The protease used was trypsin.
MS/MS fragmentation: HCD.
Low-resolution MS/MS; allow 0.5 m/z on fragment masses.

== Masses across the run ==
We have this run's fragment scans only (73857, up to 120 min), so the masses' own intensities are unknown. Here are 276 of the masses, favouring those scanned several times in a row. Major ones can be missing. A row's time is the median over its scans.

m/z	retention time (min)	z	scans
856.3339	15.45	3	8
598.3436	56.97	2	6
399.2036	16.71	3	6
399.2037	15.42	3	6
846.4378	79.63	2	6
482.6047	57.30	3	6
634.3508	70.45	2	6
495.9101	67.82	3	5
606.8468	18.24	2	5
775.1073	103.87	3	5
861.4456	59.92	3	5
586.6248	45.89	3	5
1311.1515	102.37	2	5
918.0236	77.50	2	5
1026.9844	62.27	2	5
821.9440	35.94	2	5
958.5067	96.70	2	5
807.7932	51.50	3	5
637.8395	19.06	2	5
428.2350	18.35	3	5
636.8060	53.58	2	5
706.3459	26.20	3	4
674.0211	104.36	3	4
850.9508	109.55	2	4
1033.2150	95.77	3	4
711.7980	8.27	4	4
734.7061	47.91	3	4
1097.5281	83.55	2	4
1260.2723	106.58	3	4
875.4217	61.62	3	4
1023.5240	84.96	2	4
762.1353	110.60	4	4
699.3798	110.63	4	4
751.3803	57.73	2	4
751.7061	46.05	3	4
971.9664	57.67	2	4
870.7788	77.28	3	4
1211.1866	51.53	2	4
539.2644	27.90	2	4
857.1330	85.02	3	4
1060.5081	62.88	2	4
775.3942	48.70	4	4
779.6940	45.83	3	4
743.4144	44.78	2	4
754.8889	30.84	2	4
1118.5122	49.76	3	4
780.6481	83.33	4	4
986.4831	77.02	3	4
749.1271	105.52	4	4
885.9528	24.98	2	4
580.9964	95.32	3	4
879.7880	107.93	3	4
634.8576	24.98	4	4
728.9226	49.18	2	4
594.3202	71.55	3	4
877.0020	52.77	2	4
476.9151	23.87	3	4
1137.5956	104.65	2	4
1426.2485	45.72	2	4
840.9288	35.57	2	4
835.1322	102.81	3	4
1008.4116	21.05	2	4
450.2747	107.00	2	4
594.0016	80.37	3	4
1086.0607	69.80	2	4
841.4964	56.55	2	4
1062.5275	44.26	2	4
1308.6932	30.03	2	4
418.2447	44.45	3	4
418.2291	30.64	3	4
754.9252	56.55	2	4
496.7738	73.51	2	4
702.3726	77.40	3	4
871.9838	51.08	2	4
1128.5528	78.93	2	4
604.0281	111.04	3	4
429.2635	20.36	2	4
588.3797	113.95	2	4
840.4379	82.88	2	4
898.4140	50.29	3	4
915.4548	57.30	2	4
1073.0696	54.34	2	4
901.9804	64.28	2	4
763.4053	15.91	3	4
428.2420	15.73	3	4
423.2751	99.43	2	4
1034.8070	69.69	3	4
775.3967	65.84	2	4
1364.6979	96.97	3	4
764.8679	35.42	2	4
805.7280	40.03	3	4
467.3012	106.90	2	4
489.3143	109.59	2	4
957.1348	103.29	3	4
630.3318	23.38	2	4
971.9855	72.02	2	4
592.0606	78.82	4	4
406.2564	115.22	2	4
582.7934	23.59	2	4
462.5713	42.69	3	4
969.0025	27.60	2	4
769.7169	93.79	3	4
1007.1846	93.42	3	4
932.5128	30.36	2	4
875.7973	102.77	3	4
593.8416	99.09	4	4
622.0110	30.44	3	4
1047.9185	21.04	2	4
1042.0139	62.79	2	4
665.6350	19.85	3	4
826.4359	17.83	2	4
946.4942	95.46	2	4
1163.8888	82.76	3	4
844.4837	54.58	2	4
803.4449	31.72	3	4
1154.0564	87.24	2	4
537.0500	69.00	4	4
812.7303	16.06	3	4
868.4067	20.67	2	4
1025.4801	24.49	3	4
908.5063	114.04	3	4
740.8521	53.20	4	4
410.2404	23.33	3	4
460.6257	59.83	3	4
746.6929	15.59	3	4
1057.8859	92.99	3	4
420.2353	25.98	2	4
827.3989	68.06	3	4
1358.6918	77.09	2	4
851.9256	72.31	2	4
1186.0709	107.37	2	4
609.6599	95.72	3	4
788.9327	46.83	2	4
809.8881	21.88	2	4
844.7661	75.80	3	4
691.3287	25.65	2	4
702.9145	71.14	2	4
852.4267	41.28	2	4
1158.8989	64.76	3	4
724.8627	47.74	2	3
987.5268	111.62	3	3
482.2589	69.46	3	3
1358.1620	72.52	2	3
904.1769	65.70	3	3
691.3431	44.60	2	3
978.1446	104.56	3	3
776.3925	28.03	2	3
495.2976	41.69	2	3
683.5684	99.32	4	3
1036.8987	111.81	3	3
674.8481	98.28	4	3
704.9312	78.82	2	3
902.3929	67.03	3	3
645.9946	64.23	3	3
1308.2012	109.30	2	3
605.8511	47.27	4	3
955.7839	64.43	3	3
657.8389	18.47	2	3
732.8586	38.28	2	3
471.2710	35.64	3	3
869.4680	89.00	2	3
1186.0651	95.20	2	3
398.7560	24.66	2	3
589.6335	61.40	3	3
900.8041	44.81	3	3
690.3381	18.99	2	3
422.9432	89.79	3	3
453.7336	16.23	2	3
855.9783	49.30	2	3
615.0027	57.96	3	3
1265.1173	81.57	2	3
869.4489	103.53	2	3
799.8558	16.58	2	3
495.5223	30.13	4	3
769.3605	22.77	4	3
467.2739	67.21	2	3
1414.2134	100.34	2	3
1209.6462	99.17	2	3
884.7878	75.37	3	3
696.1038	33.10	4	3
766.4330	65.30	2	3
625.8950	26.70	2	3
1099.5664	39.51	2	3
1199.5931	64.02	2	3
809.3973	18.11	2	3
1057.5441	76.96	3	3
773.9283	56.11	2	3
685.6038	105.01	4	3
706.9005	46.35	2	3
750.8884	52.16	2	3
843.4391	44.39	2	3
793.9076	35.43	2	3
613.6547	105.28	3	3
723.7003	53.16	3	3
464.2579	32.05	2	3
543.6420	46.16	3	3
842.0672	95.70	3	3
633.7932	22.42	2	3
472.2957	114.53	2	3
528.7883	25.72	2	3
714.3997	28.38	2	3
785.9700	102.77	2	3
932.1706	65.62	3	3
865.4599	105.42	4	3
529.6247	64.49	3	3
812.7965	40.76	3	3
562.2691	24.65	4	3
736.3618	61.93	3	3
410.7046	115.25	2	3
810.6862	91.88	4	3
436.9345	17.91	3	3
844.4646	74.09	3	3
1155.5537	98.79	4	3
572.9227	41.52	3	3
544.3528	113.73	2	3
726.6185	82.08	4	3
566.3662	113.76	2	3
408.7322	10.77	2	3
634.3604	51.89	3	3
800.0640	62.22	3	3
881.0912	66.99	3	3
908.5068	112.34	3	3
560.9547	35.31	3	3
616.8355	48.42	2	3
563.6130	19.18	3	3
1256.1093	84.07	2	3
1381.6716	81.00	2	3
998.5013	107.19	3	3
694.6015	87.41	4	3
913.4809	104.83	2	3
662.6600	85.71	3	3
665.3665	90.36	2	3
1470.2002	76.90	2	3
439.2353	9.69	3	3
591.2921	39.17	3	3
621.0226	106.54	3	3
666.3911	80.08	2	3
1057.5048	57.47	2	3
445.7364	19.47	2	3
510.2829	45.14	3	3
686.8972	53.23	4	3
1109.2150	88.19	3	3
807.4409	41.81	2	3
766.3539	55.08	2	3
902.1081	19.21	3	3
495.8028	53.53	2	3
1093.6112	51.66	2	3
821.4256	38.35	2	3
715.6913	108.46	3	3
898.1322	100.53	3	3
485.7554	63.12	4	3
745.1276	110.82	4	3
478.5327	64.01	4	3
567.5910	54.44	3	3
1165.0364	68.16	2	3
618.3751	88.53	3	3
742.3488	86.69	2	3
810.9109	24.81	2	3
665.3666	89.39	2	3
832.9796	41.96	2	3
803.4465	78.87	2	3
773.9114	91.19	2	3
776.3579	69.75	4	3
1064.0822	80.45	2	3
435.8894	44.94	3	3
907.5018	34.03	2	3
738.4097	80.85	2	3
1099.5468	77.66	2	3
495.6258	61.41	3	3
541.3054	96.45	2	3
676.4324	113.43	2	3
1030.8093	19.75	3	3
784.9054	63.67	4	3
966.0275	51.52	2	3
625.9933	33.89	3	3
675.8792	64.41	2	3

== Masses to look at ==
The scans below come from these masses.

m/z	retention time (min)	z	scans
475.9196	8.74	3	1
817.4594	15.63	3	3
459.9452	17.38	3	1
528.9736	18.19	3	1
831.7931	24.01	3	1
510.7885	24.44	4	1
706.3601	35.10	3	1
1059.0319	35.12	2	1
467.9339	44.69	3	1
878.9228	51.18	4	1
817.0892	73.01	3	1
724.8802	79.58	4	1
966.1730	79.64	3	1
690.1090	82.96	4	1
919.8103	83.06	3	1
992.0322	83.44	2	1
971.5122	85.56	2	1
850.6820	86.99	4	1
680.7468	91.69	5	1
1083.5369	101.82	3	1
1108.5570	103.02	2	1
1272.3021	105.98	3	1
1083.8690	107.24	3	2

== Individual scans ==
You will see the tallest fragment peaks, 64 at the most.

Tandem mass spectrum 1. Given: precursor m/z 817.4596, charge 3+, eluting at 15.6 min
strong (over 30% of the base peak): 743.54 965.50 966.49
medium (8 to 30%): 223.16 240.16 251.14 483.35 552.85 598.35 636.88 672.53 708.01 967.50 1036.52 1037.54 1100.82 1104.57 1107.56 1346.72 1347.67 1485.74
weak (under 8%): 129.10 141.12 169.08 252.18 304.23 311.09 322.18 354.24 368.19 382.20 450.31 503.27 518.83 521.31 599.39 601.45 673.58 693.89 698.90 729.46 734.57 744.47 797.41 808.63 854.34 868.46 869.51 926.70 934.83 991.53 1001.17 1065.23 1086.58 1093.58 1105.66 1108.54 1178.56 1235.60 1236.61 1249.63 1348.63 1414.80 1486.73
Proposed peptides:
* HLAKAPAKESAPAAAAPAAQPALAAR 0.99
What each peak is: 598.35 y6 | 797.41 y8 | 868.46 y9 | 965.50 y10 | 1036.52 y11 | 518.83 y11^2+ | 1107.56 y12 | 1178.56 y13 | 1249.63 y14 | 1346.72 y15 | 1001.17 y22^2+ | 1065.23 y23^2+ | 1100.82 y24^2+ | 251.14 b2 | 322.18 b3 | 450.31 b4 | 521.31 b5 | 1104.57 b11 | 552.85 b11^2+ | 636.88 b13^2+ | 672.53 b14^2+ | 1414.80 b15 | 708.01 b15^2+ | 1485.74 b16 | 743.54 b16^2+ | 503.27 b5-H2O | 1086.58 b11-H2O | 698.90 b15-H2O^2+ | 223.16 a2 | 483.35 y10^2+ or y5-H2O | 599.39 y6 13C | 869.51 y9 13C | 966.49 y10 13C | 1037.54 y11 13C | 1105.66 b11 13C | 1108.54 y12 13C | 1347.67 y15 13C

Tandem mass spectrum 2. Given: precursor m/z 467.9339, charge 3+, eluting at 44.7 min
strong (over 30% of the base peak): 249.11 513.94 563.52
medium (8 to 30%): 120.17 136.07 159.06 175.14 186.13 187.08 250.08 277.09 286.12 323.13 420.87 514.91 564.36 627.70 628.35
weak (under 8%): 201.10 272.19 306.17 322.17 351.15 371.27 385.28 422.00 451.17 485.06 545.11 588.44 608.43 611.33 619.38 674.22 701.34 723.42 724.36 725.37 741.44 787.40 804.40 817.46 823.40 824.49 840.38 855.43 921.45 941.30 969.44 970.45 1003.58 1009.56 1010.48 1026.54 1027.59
Proposed peptides:
* FEVGEVITVRPR 0.99
What each peak is: 175.14 y1 | 272.19 y2 | 628.35 y5 | 741.44 y6 | 371.27 y6^2+ | 840.38 y7 | 420.87 y7^2+ | 1026.54 y9 | 513.94 y9^2+ | 563.52 y10^2+ | 627.70 y11^2+ | 277.09 b2 | 611.33 y5-NH3 | 1009.56 y9-NH3 | 322.17 b6-H2O^2+ | 249.11 a2 | 1010.48 y9-NH3 13C | 1027.59 y9 13C

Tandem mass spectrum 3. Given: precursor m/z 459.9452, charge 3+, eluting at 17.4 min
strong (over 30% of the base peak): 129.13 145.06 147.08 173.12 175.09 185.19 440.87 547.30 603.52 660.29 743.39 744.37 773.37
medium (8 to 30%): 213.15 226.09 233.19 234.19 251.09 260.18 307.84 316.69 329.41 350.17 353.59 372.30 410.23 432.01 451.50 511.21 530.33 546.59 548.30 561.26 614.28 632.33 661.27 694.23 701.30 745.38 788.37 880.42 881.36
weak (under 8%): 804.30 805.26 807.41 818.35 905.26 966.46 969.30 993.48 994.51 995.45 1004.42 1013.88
Proposed peptides:
* TALVIHPTLKER 0.99
What each peak is: 175.09 y1 | 743.39 y6 | 372.30 y6^2+ | 880.42 y7 | 440.87 y7^2+ | 993.48 y8 | 547.30 y9^2+ | 603.52 y10^2+ | 173.12 b2 | 145.06 a2 | 744.37 y6 13C | 881.36 y7 13C | 994.51 y8 13C

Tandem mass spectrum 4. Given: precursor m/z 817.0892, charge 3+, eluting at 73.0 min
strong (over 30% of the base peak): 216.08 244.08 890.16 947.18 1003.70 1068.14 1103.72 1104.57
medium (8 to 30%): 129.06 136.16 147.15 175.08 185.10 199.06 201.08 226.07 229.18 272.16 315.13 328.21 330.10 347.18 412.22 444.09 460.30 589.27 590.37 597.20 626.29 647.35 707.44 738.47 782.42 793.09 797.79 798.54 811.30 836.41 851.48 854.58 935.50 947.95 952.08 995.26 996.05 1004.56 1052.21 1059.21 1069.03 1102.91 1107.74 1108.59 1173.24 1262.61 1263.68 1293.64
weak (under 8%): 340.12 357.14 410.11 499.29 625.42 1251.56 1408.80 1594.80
Proposed peptides:
* NEAELNALWDSKVKFDELSLK 0.99
What each peak is: 147.15 y1 | 347.18 y3 | 460.30 y4 | 589.27 y5 | 851.48 y7 | 1293.64 y11 | 647.35 y11^2+ | 1408.80 y12 | 1594.80 y13 | 797.79 y13^2+ | 854.58 y14^2+ | 890.16 y15^2+ | 947.18 y16^2+ | 1003.70 y17^2+ | 1068.14 y18^2+ | 1103.72 y19^2+ | 244.08 b2 | 315.13 b3 | 444.09 b4 | 1052.21 b18^2+ | 129.06 y1-H2O | 1059.21 y18-H2O^2+ | 226.07 b2-H2O | 216.08 a2 | 811.30 precursor-H2O^3+

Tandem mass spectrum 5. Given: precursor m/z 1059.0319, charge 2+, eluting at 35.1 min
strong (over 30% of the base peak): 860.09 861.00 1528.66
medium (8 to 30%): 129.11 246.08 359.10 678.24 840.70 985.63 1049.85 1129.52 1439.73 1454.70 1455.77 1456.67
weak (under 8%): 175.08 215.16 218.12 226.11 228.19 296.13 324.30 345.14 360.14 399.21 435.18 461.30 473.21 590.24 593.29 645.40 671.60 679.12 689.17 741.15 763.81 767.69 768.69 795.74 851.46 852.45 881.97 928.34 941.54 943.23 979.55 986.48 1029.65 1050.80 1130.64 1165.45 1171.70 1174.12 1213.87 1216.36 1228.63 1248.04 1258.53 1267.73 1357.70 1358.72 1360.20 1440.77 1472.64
Proposed peptides:
* RYDQDPANQGIVDALKADK 0.99
What each peak is: 461.30 y4 | 645.40 y6 | 1029.65 y10 | 1439.73 y14 | 435.18 b3 | 678.24 b5 | 1258.53 b11 | 1357.70 b12 | 1472.64 b13 | 943.23 b8-NH3 | 1454.70 b13-H2O | 129.11 a1 or y1-H2O | 1049.85 precursor-H2O^2+ | 679.12 b5 13C | 1358.72 b12 13C | 1440.77 y14 13C

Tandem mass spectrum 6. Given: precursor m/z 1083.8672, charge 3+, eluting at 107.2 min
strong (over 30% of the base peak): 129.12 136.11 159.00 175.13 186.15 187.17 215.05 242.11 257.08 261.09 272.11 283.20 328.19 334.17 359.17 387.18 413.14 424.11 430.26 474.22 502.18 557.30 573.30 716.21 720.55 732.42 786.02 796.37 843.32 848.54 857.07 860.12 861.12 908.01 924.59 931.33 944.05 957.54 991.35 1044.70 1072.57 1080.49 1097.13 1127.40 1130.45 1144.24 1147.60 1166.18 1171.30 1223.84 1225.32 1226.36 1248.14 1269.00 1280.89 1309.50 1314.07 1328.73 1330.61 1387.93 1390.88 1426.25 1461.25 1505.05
Proposed peptides:
* AANAFDVDGETAAMLVSVAM(+15.99)N(+0.98)DDQPIAVLKR 0.35
* AANAFDVDGETAAM(+15.99)LVSVAMN(+0.98)DDQPIAVLKR 0.30
* AANAFDVDGETAAM(+15.99)LVSVAMNDDQPIAVLKR as its M+1 isotope 0.05
What each peak is (top candidate): 175.13 y1 | 796.37 y7 | 924.59 y8 | 1044.70 y19^2+ | 1080.49 y20^2+ | 720.55 y20^3+ | 1130.45 y21^2+ | 1223.84 y23^2+ | 1330.61 y25^2+ | 257.08 b3 | 328.19 b4 | 991.35 b20^2+

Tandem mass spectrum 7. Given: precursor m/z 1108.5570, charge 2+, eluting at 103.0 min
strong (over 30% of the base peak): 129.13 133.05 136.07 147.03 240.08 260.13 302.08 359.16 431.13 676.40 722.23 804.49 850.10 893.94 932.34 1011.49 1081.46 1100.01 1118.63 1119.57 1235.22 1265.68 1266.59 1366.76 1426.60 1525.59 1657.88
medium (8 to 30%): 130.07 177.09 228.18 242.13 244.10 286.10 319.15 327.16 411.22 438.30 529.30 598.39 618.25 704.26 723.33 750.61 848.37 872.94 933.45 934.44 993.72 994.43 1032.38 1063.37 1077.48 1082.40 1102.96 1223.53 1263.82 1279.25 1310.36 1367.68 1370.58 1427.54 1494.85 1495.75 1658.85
Proposed peptides:
* DDAEKYQTFWQQFGLVLK 0.99
What each peak is: 147.03 y1 | 260.13 y2 | 359.16 y3 | 529.30 y5 | 676.40 y6 | 804.49 y7 | 932.34 y8 | 1118.63 y9 | 1265.68 y10 | 1366.76 y11 | 1494.85 y12 | 1657.88 y13 | 893.94 y14^2+ | 993.72 y16^2+ | 302.08 b3 | 431.13 b4 | 722.23 b6 | 872.94 b14^2+ | 129.13 y1-H2O | 242.13 y2-H2O | 704.26 b6-H2O | 1081.46 b9-NH3 | 1100.01 precursor-H2O^2+ | 136.07 immonium Y | 723.33 b6 13C | 1082.40 b9-NH3 13C | 1367.68 y11 13C | 1495.75 y12 13C | 1658.85 y13 13C

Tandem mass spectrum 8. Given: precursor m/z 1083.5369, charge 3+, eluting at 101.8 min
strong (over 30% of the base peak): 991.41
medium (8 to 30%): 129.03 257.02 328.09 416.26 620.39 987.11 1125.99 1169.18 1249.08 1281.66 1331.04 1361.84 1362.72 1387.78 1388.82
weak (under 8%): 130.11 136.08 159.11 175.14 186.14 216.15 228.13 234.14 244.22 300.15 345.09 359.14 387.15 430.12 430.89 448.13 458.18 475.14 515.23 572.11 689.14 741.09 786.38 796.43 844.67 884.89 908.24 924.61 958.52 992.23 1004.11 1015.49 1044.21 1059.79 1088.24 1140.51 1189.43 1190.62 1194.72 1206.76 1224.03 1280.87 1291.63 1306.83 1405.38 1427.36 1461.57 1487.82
Proposed peptides:
* AANAFDVDGETAAMLVSVAM(+15.99)NDDQPIAVLKR 0.60
* AANAFDVDGETAAM(+15.99)LVSVAMNDDQPIAVLKR 0.25
Too few site-determining ions to place the modification firmly.
What each peak is (top candidate): 175.14 y1 | 416.26 y3 | 515.23 y4 | 796.43 y7 | 924.61 y8 | 1044.21 y19^2+ | 1194.72 y22^2+ | 1280.87 y24^2+ | 1387.78 y26^2+ | 257.02 b3 | 129.03 b3^2+ | 328.09 b4 | 475.14 b5 | 689.14 b7 | 991.41 b20^2+ | 458.18 b5-NH3 | 572.11 b6-H2O

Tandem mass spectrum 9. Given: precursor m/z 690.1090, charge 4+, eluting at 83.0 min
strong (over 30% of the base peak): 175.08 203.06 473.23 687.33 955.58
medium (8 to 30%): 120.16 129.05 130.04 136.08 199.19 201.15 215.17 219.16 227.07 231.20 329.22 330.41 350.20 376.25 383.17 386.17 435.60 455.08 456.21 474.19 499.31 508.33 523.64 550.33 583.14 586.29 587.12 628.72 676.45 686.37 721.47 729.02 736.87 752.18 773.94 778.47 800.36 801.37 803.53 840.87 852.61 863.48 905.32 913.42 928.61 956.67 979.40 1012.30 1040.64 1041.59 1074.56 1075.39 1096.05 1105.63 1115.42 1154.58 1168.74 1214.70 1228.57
Proposed peptides:
* MAFAEQGITELSKHVDSLITIPNDK 0.99
What each peak is: 376.25 y3 | 473.23 y4 | 586.29 y5 | 687.33 y6 | 800.36 y7 | 913.42 y8 | 1115.42 y10 | 1214.70 y11 | 676.45 y12^2+ | 905.32 y16^2+ | 955.58 y17^2+ | 1012.30 y18^2+ | 1040.64 y19^2+ | 203.06 b2 | 350.20 b3 | 550.33 b5 | 979.40 b18^2+ | 129.05 y1-H2O | 456.21 y4-NH3 | 175.08 a2 | 120.16 immonium F | 474.19 y4 13C

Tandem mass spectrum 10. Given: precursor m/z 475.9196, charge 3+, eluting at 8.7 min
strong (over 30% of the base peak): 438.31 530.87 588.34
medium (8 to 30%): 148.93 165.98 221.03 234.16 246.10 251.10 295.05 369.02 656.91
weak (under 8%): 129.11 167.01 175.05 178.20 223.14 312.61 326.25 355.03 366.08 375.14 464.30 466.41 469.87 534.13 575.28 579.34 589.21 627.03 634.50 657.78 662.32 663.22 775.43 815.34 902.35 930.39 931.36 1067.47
Proposed peptides:
* LHDERLSTVEAR 0.99
What each peak is: 175.05 y1 | 246.10 y2 | 375.14 y3 | 575.28 y5 | 662.32 y6 | 775.43 y7 | 466.41 y8^2+ | 530.87 y9^2+ | 588.34 y10^2+ | 656.91 y11^2+ | 438.31 y11^3+ | 251.10 b2 | 366.08 b3 | 326.25 b5^2+ | 579.34 y10-H2O^2+ | 223.14 a2 | 469.87 precursor-H2O^3+ | 663.22 y6 13C

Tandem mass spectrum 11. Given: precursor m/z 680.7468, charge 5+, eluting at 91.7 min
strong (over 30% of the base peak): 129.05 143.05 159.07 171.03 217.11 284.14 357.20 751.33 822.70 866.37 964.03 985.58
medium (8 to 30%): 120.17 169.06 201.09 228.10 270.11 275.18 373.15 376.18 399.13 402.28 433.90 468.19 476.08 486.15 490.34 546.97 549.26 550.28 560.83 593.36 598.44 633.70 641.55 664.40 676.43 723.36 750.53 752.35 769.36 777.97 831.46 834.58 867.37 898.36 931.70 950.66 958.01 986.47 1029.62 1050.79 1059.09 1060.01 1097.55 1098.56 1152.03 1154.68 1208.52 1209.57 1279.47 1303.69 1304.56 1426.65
Proposed peptides:
* LGIVKPWN(+0.98)STWFANTKEFADNLDSDFKVR 0.90
What each peak is: 402.28 y3 | 549.26 y4 | 275.18 y4^2+ | 664.40 y5 | 751.33 y6 | 376.18 y6^2+ | 866.37 y7 | 433.90 y7^2+ | 490.34 y8^2+ | 1208.52 y10 | 1279.47 y11 | 1426.65 y12 | 985.58 y17^2+ | 1059.09 y18^2+ | 1152.03 y19^2+ | 1303.69 y22^2+ | 931.70 y23^3+ | 964.03 y24^3+ | 171.03 b2 | 284.14 b3 | 1097.55 b10 | 143.05 a2 | 159.07 immonium W | 752.35 y6 13C | 867.37 y7 13C

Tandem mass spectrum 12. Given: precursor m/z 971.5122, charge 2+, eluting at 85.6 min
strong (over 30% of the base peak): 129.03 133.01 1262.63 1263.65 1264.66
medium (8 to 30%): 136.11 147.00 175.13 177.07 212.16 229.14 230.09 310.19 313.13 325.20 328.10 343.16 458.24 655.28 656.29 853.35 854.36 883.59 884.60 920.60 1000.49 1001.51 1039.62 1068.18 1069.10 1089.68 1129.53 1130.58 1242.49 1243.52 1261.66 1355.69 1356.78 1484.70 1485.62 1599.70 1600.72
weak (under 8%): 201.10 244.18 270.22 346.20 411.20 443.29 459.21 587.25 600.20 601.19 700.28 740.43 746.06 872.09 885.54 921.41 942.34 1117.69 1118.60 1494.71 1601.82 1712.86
Proposed peptides:
* TKLN(+0.98)ELLEFPTPFTYK 0.99
What each peak is: 147.00 y1 | 310.19 y2 | 411.20 y3 | 655.28 y5 | 853.35 y7 | 1000.49 y8 | 1129.53 y9 | 1242.49 y10 | 1355.69 y11 | 1484.70 y12 | 1599.70 y13 | 1712.86 y14 | 230.09 b2 | 343.16 b3 | 458.24 b4 | 587.25 b5 | 700.28 b6 | 942.34 b8 | 1089.68 b9 | 129.03 y1-H2O | 212.16 b2-H2O | 325.20 b3-H2O | 136.11 immonium Y | 656.29 y5 13C | 854.36 y7 13C | 1001.51 y8 13C | 1130.58 y9 13C | 1356.78 y11 13C | 1485.62 y12 13C | 1600.72 y13 13C

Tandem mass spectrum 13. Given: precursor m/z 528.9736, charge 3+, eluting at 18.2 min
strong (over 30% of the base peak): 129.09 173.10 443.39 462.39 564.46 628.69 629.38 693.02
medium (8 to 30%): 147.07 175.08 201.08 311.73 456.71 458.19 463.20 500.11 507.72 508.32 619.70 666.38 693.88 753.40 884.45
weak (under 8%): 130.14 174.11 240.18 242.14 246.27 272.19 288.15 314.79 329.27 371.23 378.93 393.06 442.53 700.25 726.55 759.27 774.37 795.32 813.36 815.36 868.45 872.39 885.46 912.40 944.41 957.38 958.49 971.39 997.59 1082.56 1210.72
Proposed peptides:
* SLKEIETRPGSIVR 0.99
What each peak is: 175.08 y1 | 314.79 y6^2+ | 443.39 y8^2+ | 507.72 y9^2+ | 564.46 y10^2+ | 628.69 y11^2+ | 693.02 y12^2+ | 462.39 y12^3+ | 500.11 y13^3+ | 201.08 b2 | 329.27 b3 | 458.19 b4 | 700.25 b6 | 957.38 b8 | 619.70 y11-H2O^2+ | 173.10 a2

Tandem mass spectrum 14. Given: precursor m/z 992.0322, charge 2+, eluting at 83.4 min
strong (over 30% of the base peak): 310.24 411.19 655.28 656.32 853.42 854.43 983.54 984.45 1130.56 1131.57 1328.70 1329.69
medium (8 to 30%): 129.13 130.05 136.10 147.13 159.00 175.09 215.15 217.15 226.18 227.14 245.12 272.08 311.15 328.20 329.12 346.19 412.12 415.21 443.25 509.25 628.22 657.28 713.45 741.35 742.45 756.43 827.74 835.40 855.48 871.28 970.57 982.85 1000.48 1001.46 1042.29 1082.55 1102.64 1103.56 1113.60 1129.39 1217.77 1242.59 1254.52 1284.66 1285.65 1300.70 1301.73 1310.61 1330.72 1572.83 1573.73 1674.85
Against scan 12, this peptide measures about 41.04 Da heavier. Recurring here: that scan's y1, y2, y3, y5, y7, y8, y9 and y10. Moved by the same mass: that scan's b5 to 628.22, b6 to 741.35, b9 to 1130.56.
Proposed peptides:
* (+42.01)-TKLNELLEFPTPFTYK 0.65
* TK(+42.01)LNELLEFPTPFTYK 0.05
Too few site-determining ions to place the modification firmly.
What each peak is (top candidate): 147.13 y1 | 310.24 y2 | 411.19 y3 | 655.28 y5 | 756.43 y6 | 853.42 y7 | 1000.48 y8 | 1129.39 y9 | 1242.59 y10 | 272.08 b2 | 628.22 b5 | 741.35 b6 | 854.43 b7 | 1130.56 b9 | 1328.70 b11 | 1572.83 b13 | 129.13 y1-H2O | 835.40 y7-H2O | 1113.60 b9-NH3 | 1310.61 b11-H2O | 1300.70 a11 | 713.45 a6 or b12^2+ | 982.85 precursor-H2O^2+ | 136.10 immonium Y | 412.12 y3 13C | 656.32 y5 13C | 855.48 b7 13C | 1001.46 y8 13C | 1131.57 b9 13C | 1329.69 b11 13C

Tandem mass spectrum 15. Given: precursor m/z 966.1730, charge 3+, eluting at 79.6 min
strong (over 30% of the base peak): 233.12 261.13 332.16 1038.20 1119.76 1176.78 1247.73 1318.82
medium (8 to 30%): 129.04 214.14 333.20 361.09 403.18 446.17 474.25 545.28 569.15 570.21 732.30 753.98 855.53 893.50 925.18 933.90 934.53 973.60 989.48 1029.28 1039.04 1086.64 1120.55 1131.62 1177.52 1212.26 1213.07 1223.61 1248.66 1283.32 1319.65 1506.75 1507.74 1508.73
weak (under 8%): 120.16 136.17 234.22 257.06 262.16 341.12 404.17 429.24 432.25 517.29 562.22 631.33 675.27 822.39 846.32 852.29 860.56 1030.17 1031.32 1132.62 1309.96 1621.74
Proposed peptides:
* FIAAAANYPENIDPWHILQTGGKEIK 0.99
What each peak is: 517.29 y4 | 631.33 y6 | 732.30 y7 | 860.56 y8 | 973.60 y9 | 1086.64 y10 | 1223.61 y11 | 1506.75 y13 | 753.98 y13^2+ | 1621.74 y14 | 925.18 y16^2+ | 989.48 y17^2+ | 1038.20 y18^2+ | 1119.76 y19^2+ | 1176.78 y20^2+ | 1212.26 y21^2+ | 1247.73 y22^2+ | 1283.32 y23^2+ | 1318.82 y24^2+ | 261.13 b2 | 332.16 b3 | 403.18 b4 | 474.25 b5 | 545.28 b6 | 822.39 b8 | 129.04 y1-H2O | 233.12 a2 | 446.17 a5 | 136.17 immonium Y | 1507.74 y13 13C

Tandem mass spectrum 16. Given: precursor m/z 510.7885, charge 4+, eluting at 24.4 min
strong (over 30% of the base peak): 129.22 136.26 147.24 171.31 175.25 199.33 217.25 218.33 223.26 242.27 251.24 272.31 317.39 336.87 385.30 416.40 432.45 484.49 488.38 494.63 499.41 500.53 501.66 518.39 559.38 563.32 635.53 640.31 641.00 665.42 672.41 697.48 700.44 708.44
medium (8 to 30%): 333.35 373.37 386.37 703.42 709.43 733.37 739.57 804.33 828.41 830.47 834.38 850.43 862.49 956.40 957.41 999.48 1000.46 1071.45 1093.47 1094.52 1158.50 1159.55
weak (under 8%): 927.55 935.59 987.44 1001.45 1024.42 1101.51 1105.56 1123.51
Proposed peptides:
* AGIVHRLDKDTTGLM(+15.99)VVAK 0.99
What each peak is: 147.24 y1 | 317.39 y3 | 416.40 y4 | 563.32 y5 | 935.59 y9 | 850.43 y15^2+ | 956.40 y17^2+ | 129.22 b2 | 242.27 b3 | 1105.56 b10 | 739.57 b14^2+ | 862.49 b16^2+ or b8

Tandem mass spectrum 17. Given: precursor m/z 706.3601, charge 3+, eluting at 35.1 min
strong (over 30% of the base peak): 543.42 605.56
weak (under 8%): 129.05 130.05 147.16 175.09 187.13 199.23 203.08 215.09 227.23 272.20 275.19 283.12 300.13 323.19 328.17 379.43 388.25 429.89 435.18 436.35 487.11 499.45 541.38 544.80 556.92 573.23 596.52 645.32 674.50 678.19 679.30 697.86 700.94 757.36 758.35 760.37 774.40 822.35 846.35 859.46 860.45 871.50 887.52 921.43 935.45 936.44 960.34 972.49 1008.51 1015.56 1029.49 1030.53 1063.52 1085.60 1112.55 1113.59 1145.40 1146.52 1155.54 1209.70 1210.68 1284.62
Proposed peptides:
* RYDQDPANQGIVDALKADK 0.99
What each peak is: 147.16 y1 | 760.37 y7 | 859.46 y8 | 487.11 y9^2+ | 1029.49 y10 | 678.19 b5 | 846.35 b7 | 960.34 b8 | 1145.40 b10 | 573.23 b10^2+ | 758.35 b6-NH3 | 860.45 y8 13C | 1030.53 y10 13C | 1146.52 b10 13C

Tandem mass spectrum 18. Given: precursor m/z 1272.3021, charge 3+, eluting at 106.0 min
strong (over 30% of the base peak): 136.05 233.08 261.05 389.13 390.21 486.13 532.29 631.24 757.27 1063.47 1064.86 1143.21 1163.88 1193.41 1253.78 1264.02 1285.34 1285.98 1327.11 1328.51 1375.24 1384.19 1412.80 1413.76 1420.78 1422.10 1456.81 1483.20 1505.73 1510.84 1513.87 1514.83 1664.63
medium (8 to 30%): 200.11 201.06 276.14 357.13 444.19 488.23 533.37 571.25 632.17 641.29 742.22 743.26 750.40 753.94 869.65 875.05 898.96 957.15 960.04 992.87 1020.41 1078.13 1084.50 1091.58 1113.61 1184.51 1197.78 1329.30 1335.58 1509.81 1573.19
Proposed peptides:
* LFQVSTLDAALSGNLSGVEGFTTQEDQ(+0.98)EMLSRIEK 0.30
* LFQVSTLDAALSGNLSGVEGFTTQ(+0.98)EDQEMLSRIEK 0.30
Too few site-determining ions to place the modification firmly.
What each peak is (top candidate): 276.14 y2 | 753.94 y12^2+ | 957.15 y16^2+ | 1285.34 y23^2+ | 1328.51 y24^2+ | 1420.78 y26^2+ | 1513.87 y28^2+ | 1664.63 y31^2+ | 261.05 b2 | 488.23 b4 | 233.08 a2 | 389.13 y3 or b3 | 1143.21 y20^2+ or y32^3+

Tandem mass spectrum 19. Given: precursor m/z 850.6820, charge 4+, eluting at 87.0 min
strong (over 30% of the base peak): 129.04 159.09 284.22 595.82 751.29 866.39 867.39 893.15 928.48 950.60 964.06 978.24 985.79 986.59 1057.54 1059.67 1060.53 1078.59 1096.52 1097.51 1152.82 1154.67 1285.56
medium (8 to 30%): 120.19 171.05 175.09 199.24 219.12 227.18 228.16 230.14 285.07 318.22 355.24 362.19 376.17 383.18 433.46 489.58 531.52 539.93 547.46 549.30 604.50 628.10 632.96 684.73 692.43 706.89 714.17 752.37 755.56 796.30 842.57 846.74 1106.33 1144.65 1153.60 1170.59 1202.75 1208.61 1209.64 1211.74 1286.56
Same neutral mass as scan 11, at another charge, but 5 min earlier. A modification may sit on another residue here, which would move the fragments between the two sites. Recurring here: scan 11's b3, y4, y6, y6^2+, y7, y10, y17^2+ and y24^3+.
Proposed peptides:
* LGIVKPWNSTWFAN(+0.98)TKEFADNLDSDFKVR 0.55
* LGIVKPWNSTWFANTKEFADN(+0.98)LDSDFKVR 0.35
Too few site-determining ions to place the modification firmly.
What each peak is (top candidate): 175.09 y1 | 549.30 y4 | 751.29 y6 | 376.17 y6^2+ | 866.39 y7 | 547.46 y9^2+ | 1208.61 y10 | 842.57 y14^2+ | 893.15 y15^2+ | 595.82 y15^3+ | 950.60 y16^2+ | 985.79 y17^2+ | 1059.67 y18^2+ | 1152.82 y19^2+ | 964.06 y24^3+ | 171.05 b2 | 284.22 b3 | 383.18 b4 | 1078.59 b10-H2O | 355.24 a4 | 1096.52 b10 or b19^2+ | 120.19 immonium F | 159.09 immonium W | 752.37 y6 13C | 1209.64 y10 13C

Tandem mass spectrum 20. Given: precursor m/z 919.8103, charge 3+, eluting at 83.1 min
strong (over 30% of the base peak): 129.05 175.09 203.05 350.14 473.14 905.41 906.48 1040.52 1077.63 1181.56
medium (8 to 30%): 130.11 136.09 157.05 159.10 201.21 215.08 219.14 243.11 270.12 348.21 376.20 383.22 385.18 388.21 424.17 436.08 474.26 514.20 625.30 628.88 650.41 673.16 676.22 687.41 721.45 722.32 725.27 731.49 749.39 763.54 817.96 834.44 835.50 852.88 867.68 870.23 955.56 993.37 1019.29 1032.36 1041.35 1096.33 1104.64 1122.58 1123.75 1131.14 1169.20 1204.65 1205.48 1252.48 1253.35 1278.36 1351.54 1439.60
The same neutral mass as scan 9, in a different charge state and at about the same time. Shared peaks include that scan's b3, y3, y4, y6, y12^2+, y16^2+, y17^2+ and y19^2+.
Proposed peptides:
* MAFAEQGITELSKHVDSLITIPNDK 0.99
What each peak is: 376.20 y3 | 473.14 y4 | 687.41 y6 | 1351.54 y12 | 676.22 y12^2+ | 905.41 y16^2+ | 955.56 y17^2+ | 1040.52 y19^2+ | 1104.64 y20^2+ | 1169.20 y21^2+ | 1204.65 y22^2+ | 1278.36 y23^2+ | 203.05 b2 | 350.14 b3 | 129.05 y1-H2O | 763.54 b14-H2O^2+ | 1077.63 b20-H2O^2+ | 175.09 a2 | 474.26 y4 13C

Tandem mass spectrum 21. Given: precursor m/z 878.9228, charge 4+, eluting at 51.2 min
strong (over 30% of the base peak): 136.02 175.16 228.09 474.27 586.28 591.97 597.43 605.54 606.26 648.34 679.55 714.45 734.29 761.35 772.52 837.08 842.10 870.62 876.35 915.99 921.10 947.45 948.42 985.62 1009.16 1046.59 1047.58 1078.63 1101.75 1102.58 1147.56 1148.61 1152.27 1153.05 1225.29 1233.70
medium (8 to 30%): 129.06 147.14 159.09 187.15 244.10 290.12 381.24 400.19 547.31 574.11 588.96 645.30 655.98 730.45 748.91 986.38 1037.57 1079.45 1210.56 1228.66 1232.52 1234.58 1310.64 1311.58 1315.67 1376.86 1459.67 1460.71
Proposed peptides:
* TRAAGEKPENGVFWESAGEGEYTVADITKEDR 0.99
What each peak is: 175.16 y1 | 290.12 y2 | 547.31 y4 | 648.34 y5 | 761.35 y6 | 381.24 y6^2+ | 876.35 y7 | 947.45 y8 | 474.27 y8^2+ | 1046.59 y9 | 1147.56 y10 | 1310.64 y11 | 655.98 y11^2+ | 748.91 y13^2+ | 842.10 y15^2+ | 921.10 y17^2+ | 985.62 y18^2+ | 1078.63 y19^2+ | 1152.27 y20^2+ | 400.19 b4 | 586.28 b6 | 714.45 b7 | 1210.56 b12 | 679.55 b13^2+ | 772.52 b14^2+ | 837.08 b15^2+ | 915.99 b17^2+ | 1009.16 b19^2+ | 1376.86 b26^2+ | 1037.57 b20^2+ or b10-NH3 | 136.02 immonium Y | 159.09 immonium W | 948.42 y8 13C | 1047.58 y9 13C | 1148.61 y10 13C | 1311.58 y11 13C

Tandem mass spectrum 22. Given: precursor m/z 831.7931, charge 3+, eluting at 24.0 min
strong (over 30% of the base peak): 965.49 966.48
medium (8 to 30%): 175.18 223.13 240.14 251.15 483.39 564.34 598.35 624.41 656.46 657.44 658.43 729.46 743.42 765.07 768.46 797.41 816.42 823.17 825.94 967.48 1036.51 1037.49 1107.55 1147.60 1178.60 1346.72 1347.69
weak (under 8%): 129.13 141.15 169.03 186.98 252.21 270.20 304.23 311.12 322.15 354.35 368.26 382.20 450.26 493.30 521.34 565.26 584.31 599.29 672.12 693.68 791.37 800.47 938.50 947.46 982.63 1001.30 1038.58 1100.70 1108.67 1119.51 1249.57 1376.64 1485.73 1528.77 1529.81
Against scan 1, the neutral mass is about 43.00 Da heavier. Shared peaks include scan 1's b5, y6, y8, y10, y11, y12, y14 and y15. Moved by the same mass, divided by the ion's charge: that scan's b11 to 1147.60, b15^2+ to 729.46, b16 to 1528.77, b16^2+ to 765.07.
Proposed peptides:
* HLAKAPAK(+43.01)ESAPAAAAPAAQPALAAR 0.55
* HLAK(+43.01)APAKESAPAAAAPAAQPALAAR 0.30
Too few site-determining ions to place the modification firmly.
What each peak is (top candidate): 175.18 y1 | 598.35 y6 | 797.41 y8 | 965.49 y10 | 483.39 y10^2+ | 1036.51 y11 | 1107.55 y12 | 1249.57 y14 | 1346.72 y15 | 938.50 y20^2+ | 251.15 b2 | 322.15 b3 | 450.26 b4 | 521.34 b5 | 1147.60 b11 | 729.46 b15^2+ | 1528.77 b16 | 765.07 b16^2+ | 947.46 y10-H2O | 304.23 b3-H2O | 223.13 a2 | 493.30 a5 | 1178.60 y13 or y25^2+ | 825.94 precursor-H2O^3+ | 599.29 y6 13C | 966.48 y10 13C | 1037.49 y11 13C | 1108.67 y12 13C | 1347.69 y15 13C | 1529.81 b16 13C

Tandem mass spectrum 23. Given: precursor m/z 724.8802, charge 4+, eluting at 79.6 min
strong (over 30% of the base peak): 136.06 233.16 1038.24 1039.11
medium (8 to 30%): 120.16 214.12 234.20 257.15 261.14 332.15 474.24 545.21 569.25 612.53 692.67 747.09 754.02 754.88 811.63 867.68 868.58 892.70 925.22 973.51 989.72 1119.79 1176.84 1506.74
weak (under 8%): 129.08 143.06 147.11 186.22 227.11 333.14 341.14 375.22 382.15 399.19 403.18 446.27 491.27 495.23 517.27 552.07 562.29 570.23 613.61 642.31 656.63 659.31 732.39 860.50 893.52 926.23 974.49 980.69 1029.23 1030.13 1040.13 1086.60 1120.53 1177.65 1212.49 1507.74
Same neutral mass as scan 15, at another charge and at about the same time. Shared peaks include that scan's y10, y13, y13^2+, y16^2+, y17^2+, y18^2+, y19^2+ and y20^2+.
Proposed peptides:
* FIAAAANYPENIDPWHILQTGGKEIK 0.99
What each peak is: 147.11 y1 | 517.27 y4 | 732.39 y7 | 860.50 y8 | 973.51 y9 | 1086.60 y10 | 612.53 y11^2+ | 1506.74 y13 | 754.02 y13^2+ | 811.63 y14^2+ | 925.22 y16^2+ | 989.72 y17^2+ | 1038.24 y18^2+ | 692.67 y18^3+ | 1119.79 y19^2+ | 747.09 y19^3+ | 1176.84 y20^2+ | 261.14 b2 | 332.15 b3 | 403.18 b4 | 474.24 b5 | 545.21 b6 | 659.31 b7 | 129.08 y1-H2O | 642.31 b7-NH3 | 233.16 a2 | 375.22 a4 | 446.27 a5 | 120.16 immonium F | 136.06 immonium Y | 974.49 y9 13C | 1507.74 y13 13C

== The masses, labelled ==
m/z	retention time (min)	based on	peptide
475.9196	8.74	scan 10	LHDERLSTVEAR
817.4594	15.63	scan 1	HLAKAPAKESAPAAAAPAAQPALAAR
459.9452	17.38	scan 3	TALVIHPTLKER
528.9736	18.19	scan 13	SLKEIETRPGSIVR
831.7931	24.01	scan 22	HLAKAPAK(+43.01)ESAPAAAAPAAQPALAAR (site uncertain)
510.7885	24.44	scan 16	AGIVHRLDKDTTGLM(+15.99)VVAK
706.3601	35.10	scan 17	RYDQDPANQGIVDALKADK
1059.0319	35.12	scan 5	RYDQDPANQGIVDALKADK
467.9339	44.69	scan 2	FEVGEVITVRPR
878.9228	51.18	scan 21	TRAAGEKPENGVFWESAGEGEYTVADITKEDR
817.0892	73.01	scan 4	NEAELNALWDSKVKFDELSLK
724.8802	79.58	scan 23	FIAAAANYPENIDPWHILQTGGKEIK
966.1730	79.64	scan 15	FIAAAANYPENIDPWHILQTGGKEIK
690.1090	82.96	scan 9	MAFAEQGITELSKHVDSLITIPNDK
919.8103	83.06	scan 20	MAFAEQGITELSKHVDSLITIPNDK
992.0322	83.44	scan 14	(+42.01)-TKLNELLEFPTPFTYK (uncertain)
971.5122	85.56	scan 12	TKLN(+0.98)ELLEFPTPFTYK
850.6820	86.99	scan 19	LGIVKPWNSTWFAN(+0.98)TKEFADNLDSDFKVR (site uncertain)
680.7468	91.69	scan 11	LGIVKPWN(+0.98)STWFANTKEFADNLDSDFKVR
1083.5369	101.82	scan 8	AANAFDVDGETAAMLVSVAM(+15.99)NDDQPIAVLKR (site uncertain)
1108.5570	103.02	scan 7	DDAEKYQTFWQQFGLVLK
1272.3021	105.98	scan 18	LFQVSTLDAALSGNLSGVEGFTTQEDQ(+0.98)EMLSRIEK (only a guess)
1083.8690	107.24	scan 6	AANAFDVDGETAAMLVSVAM(+15.99)N(+0.98)DDQPIAVLKR (only a guess)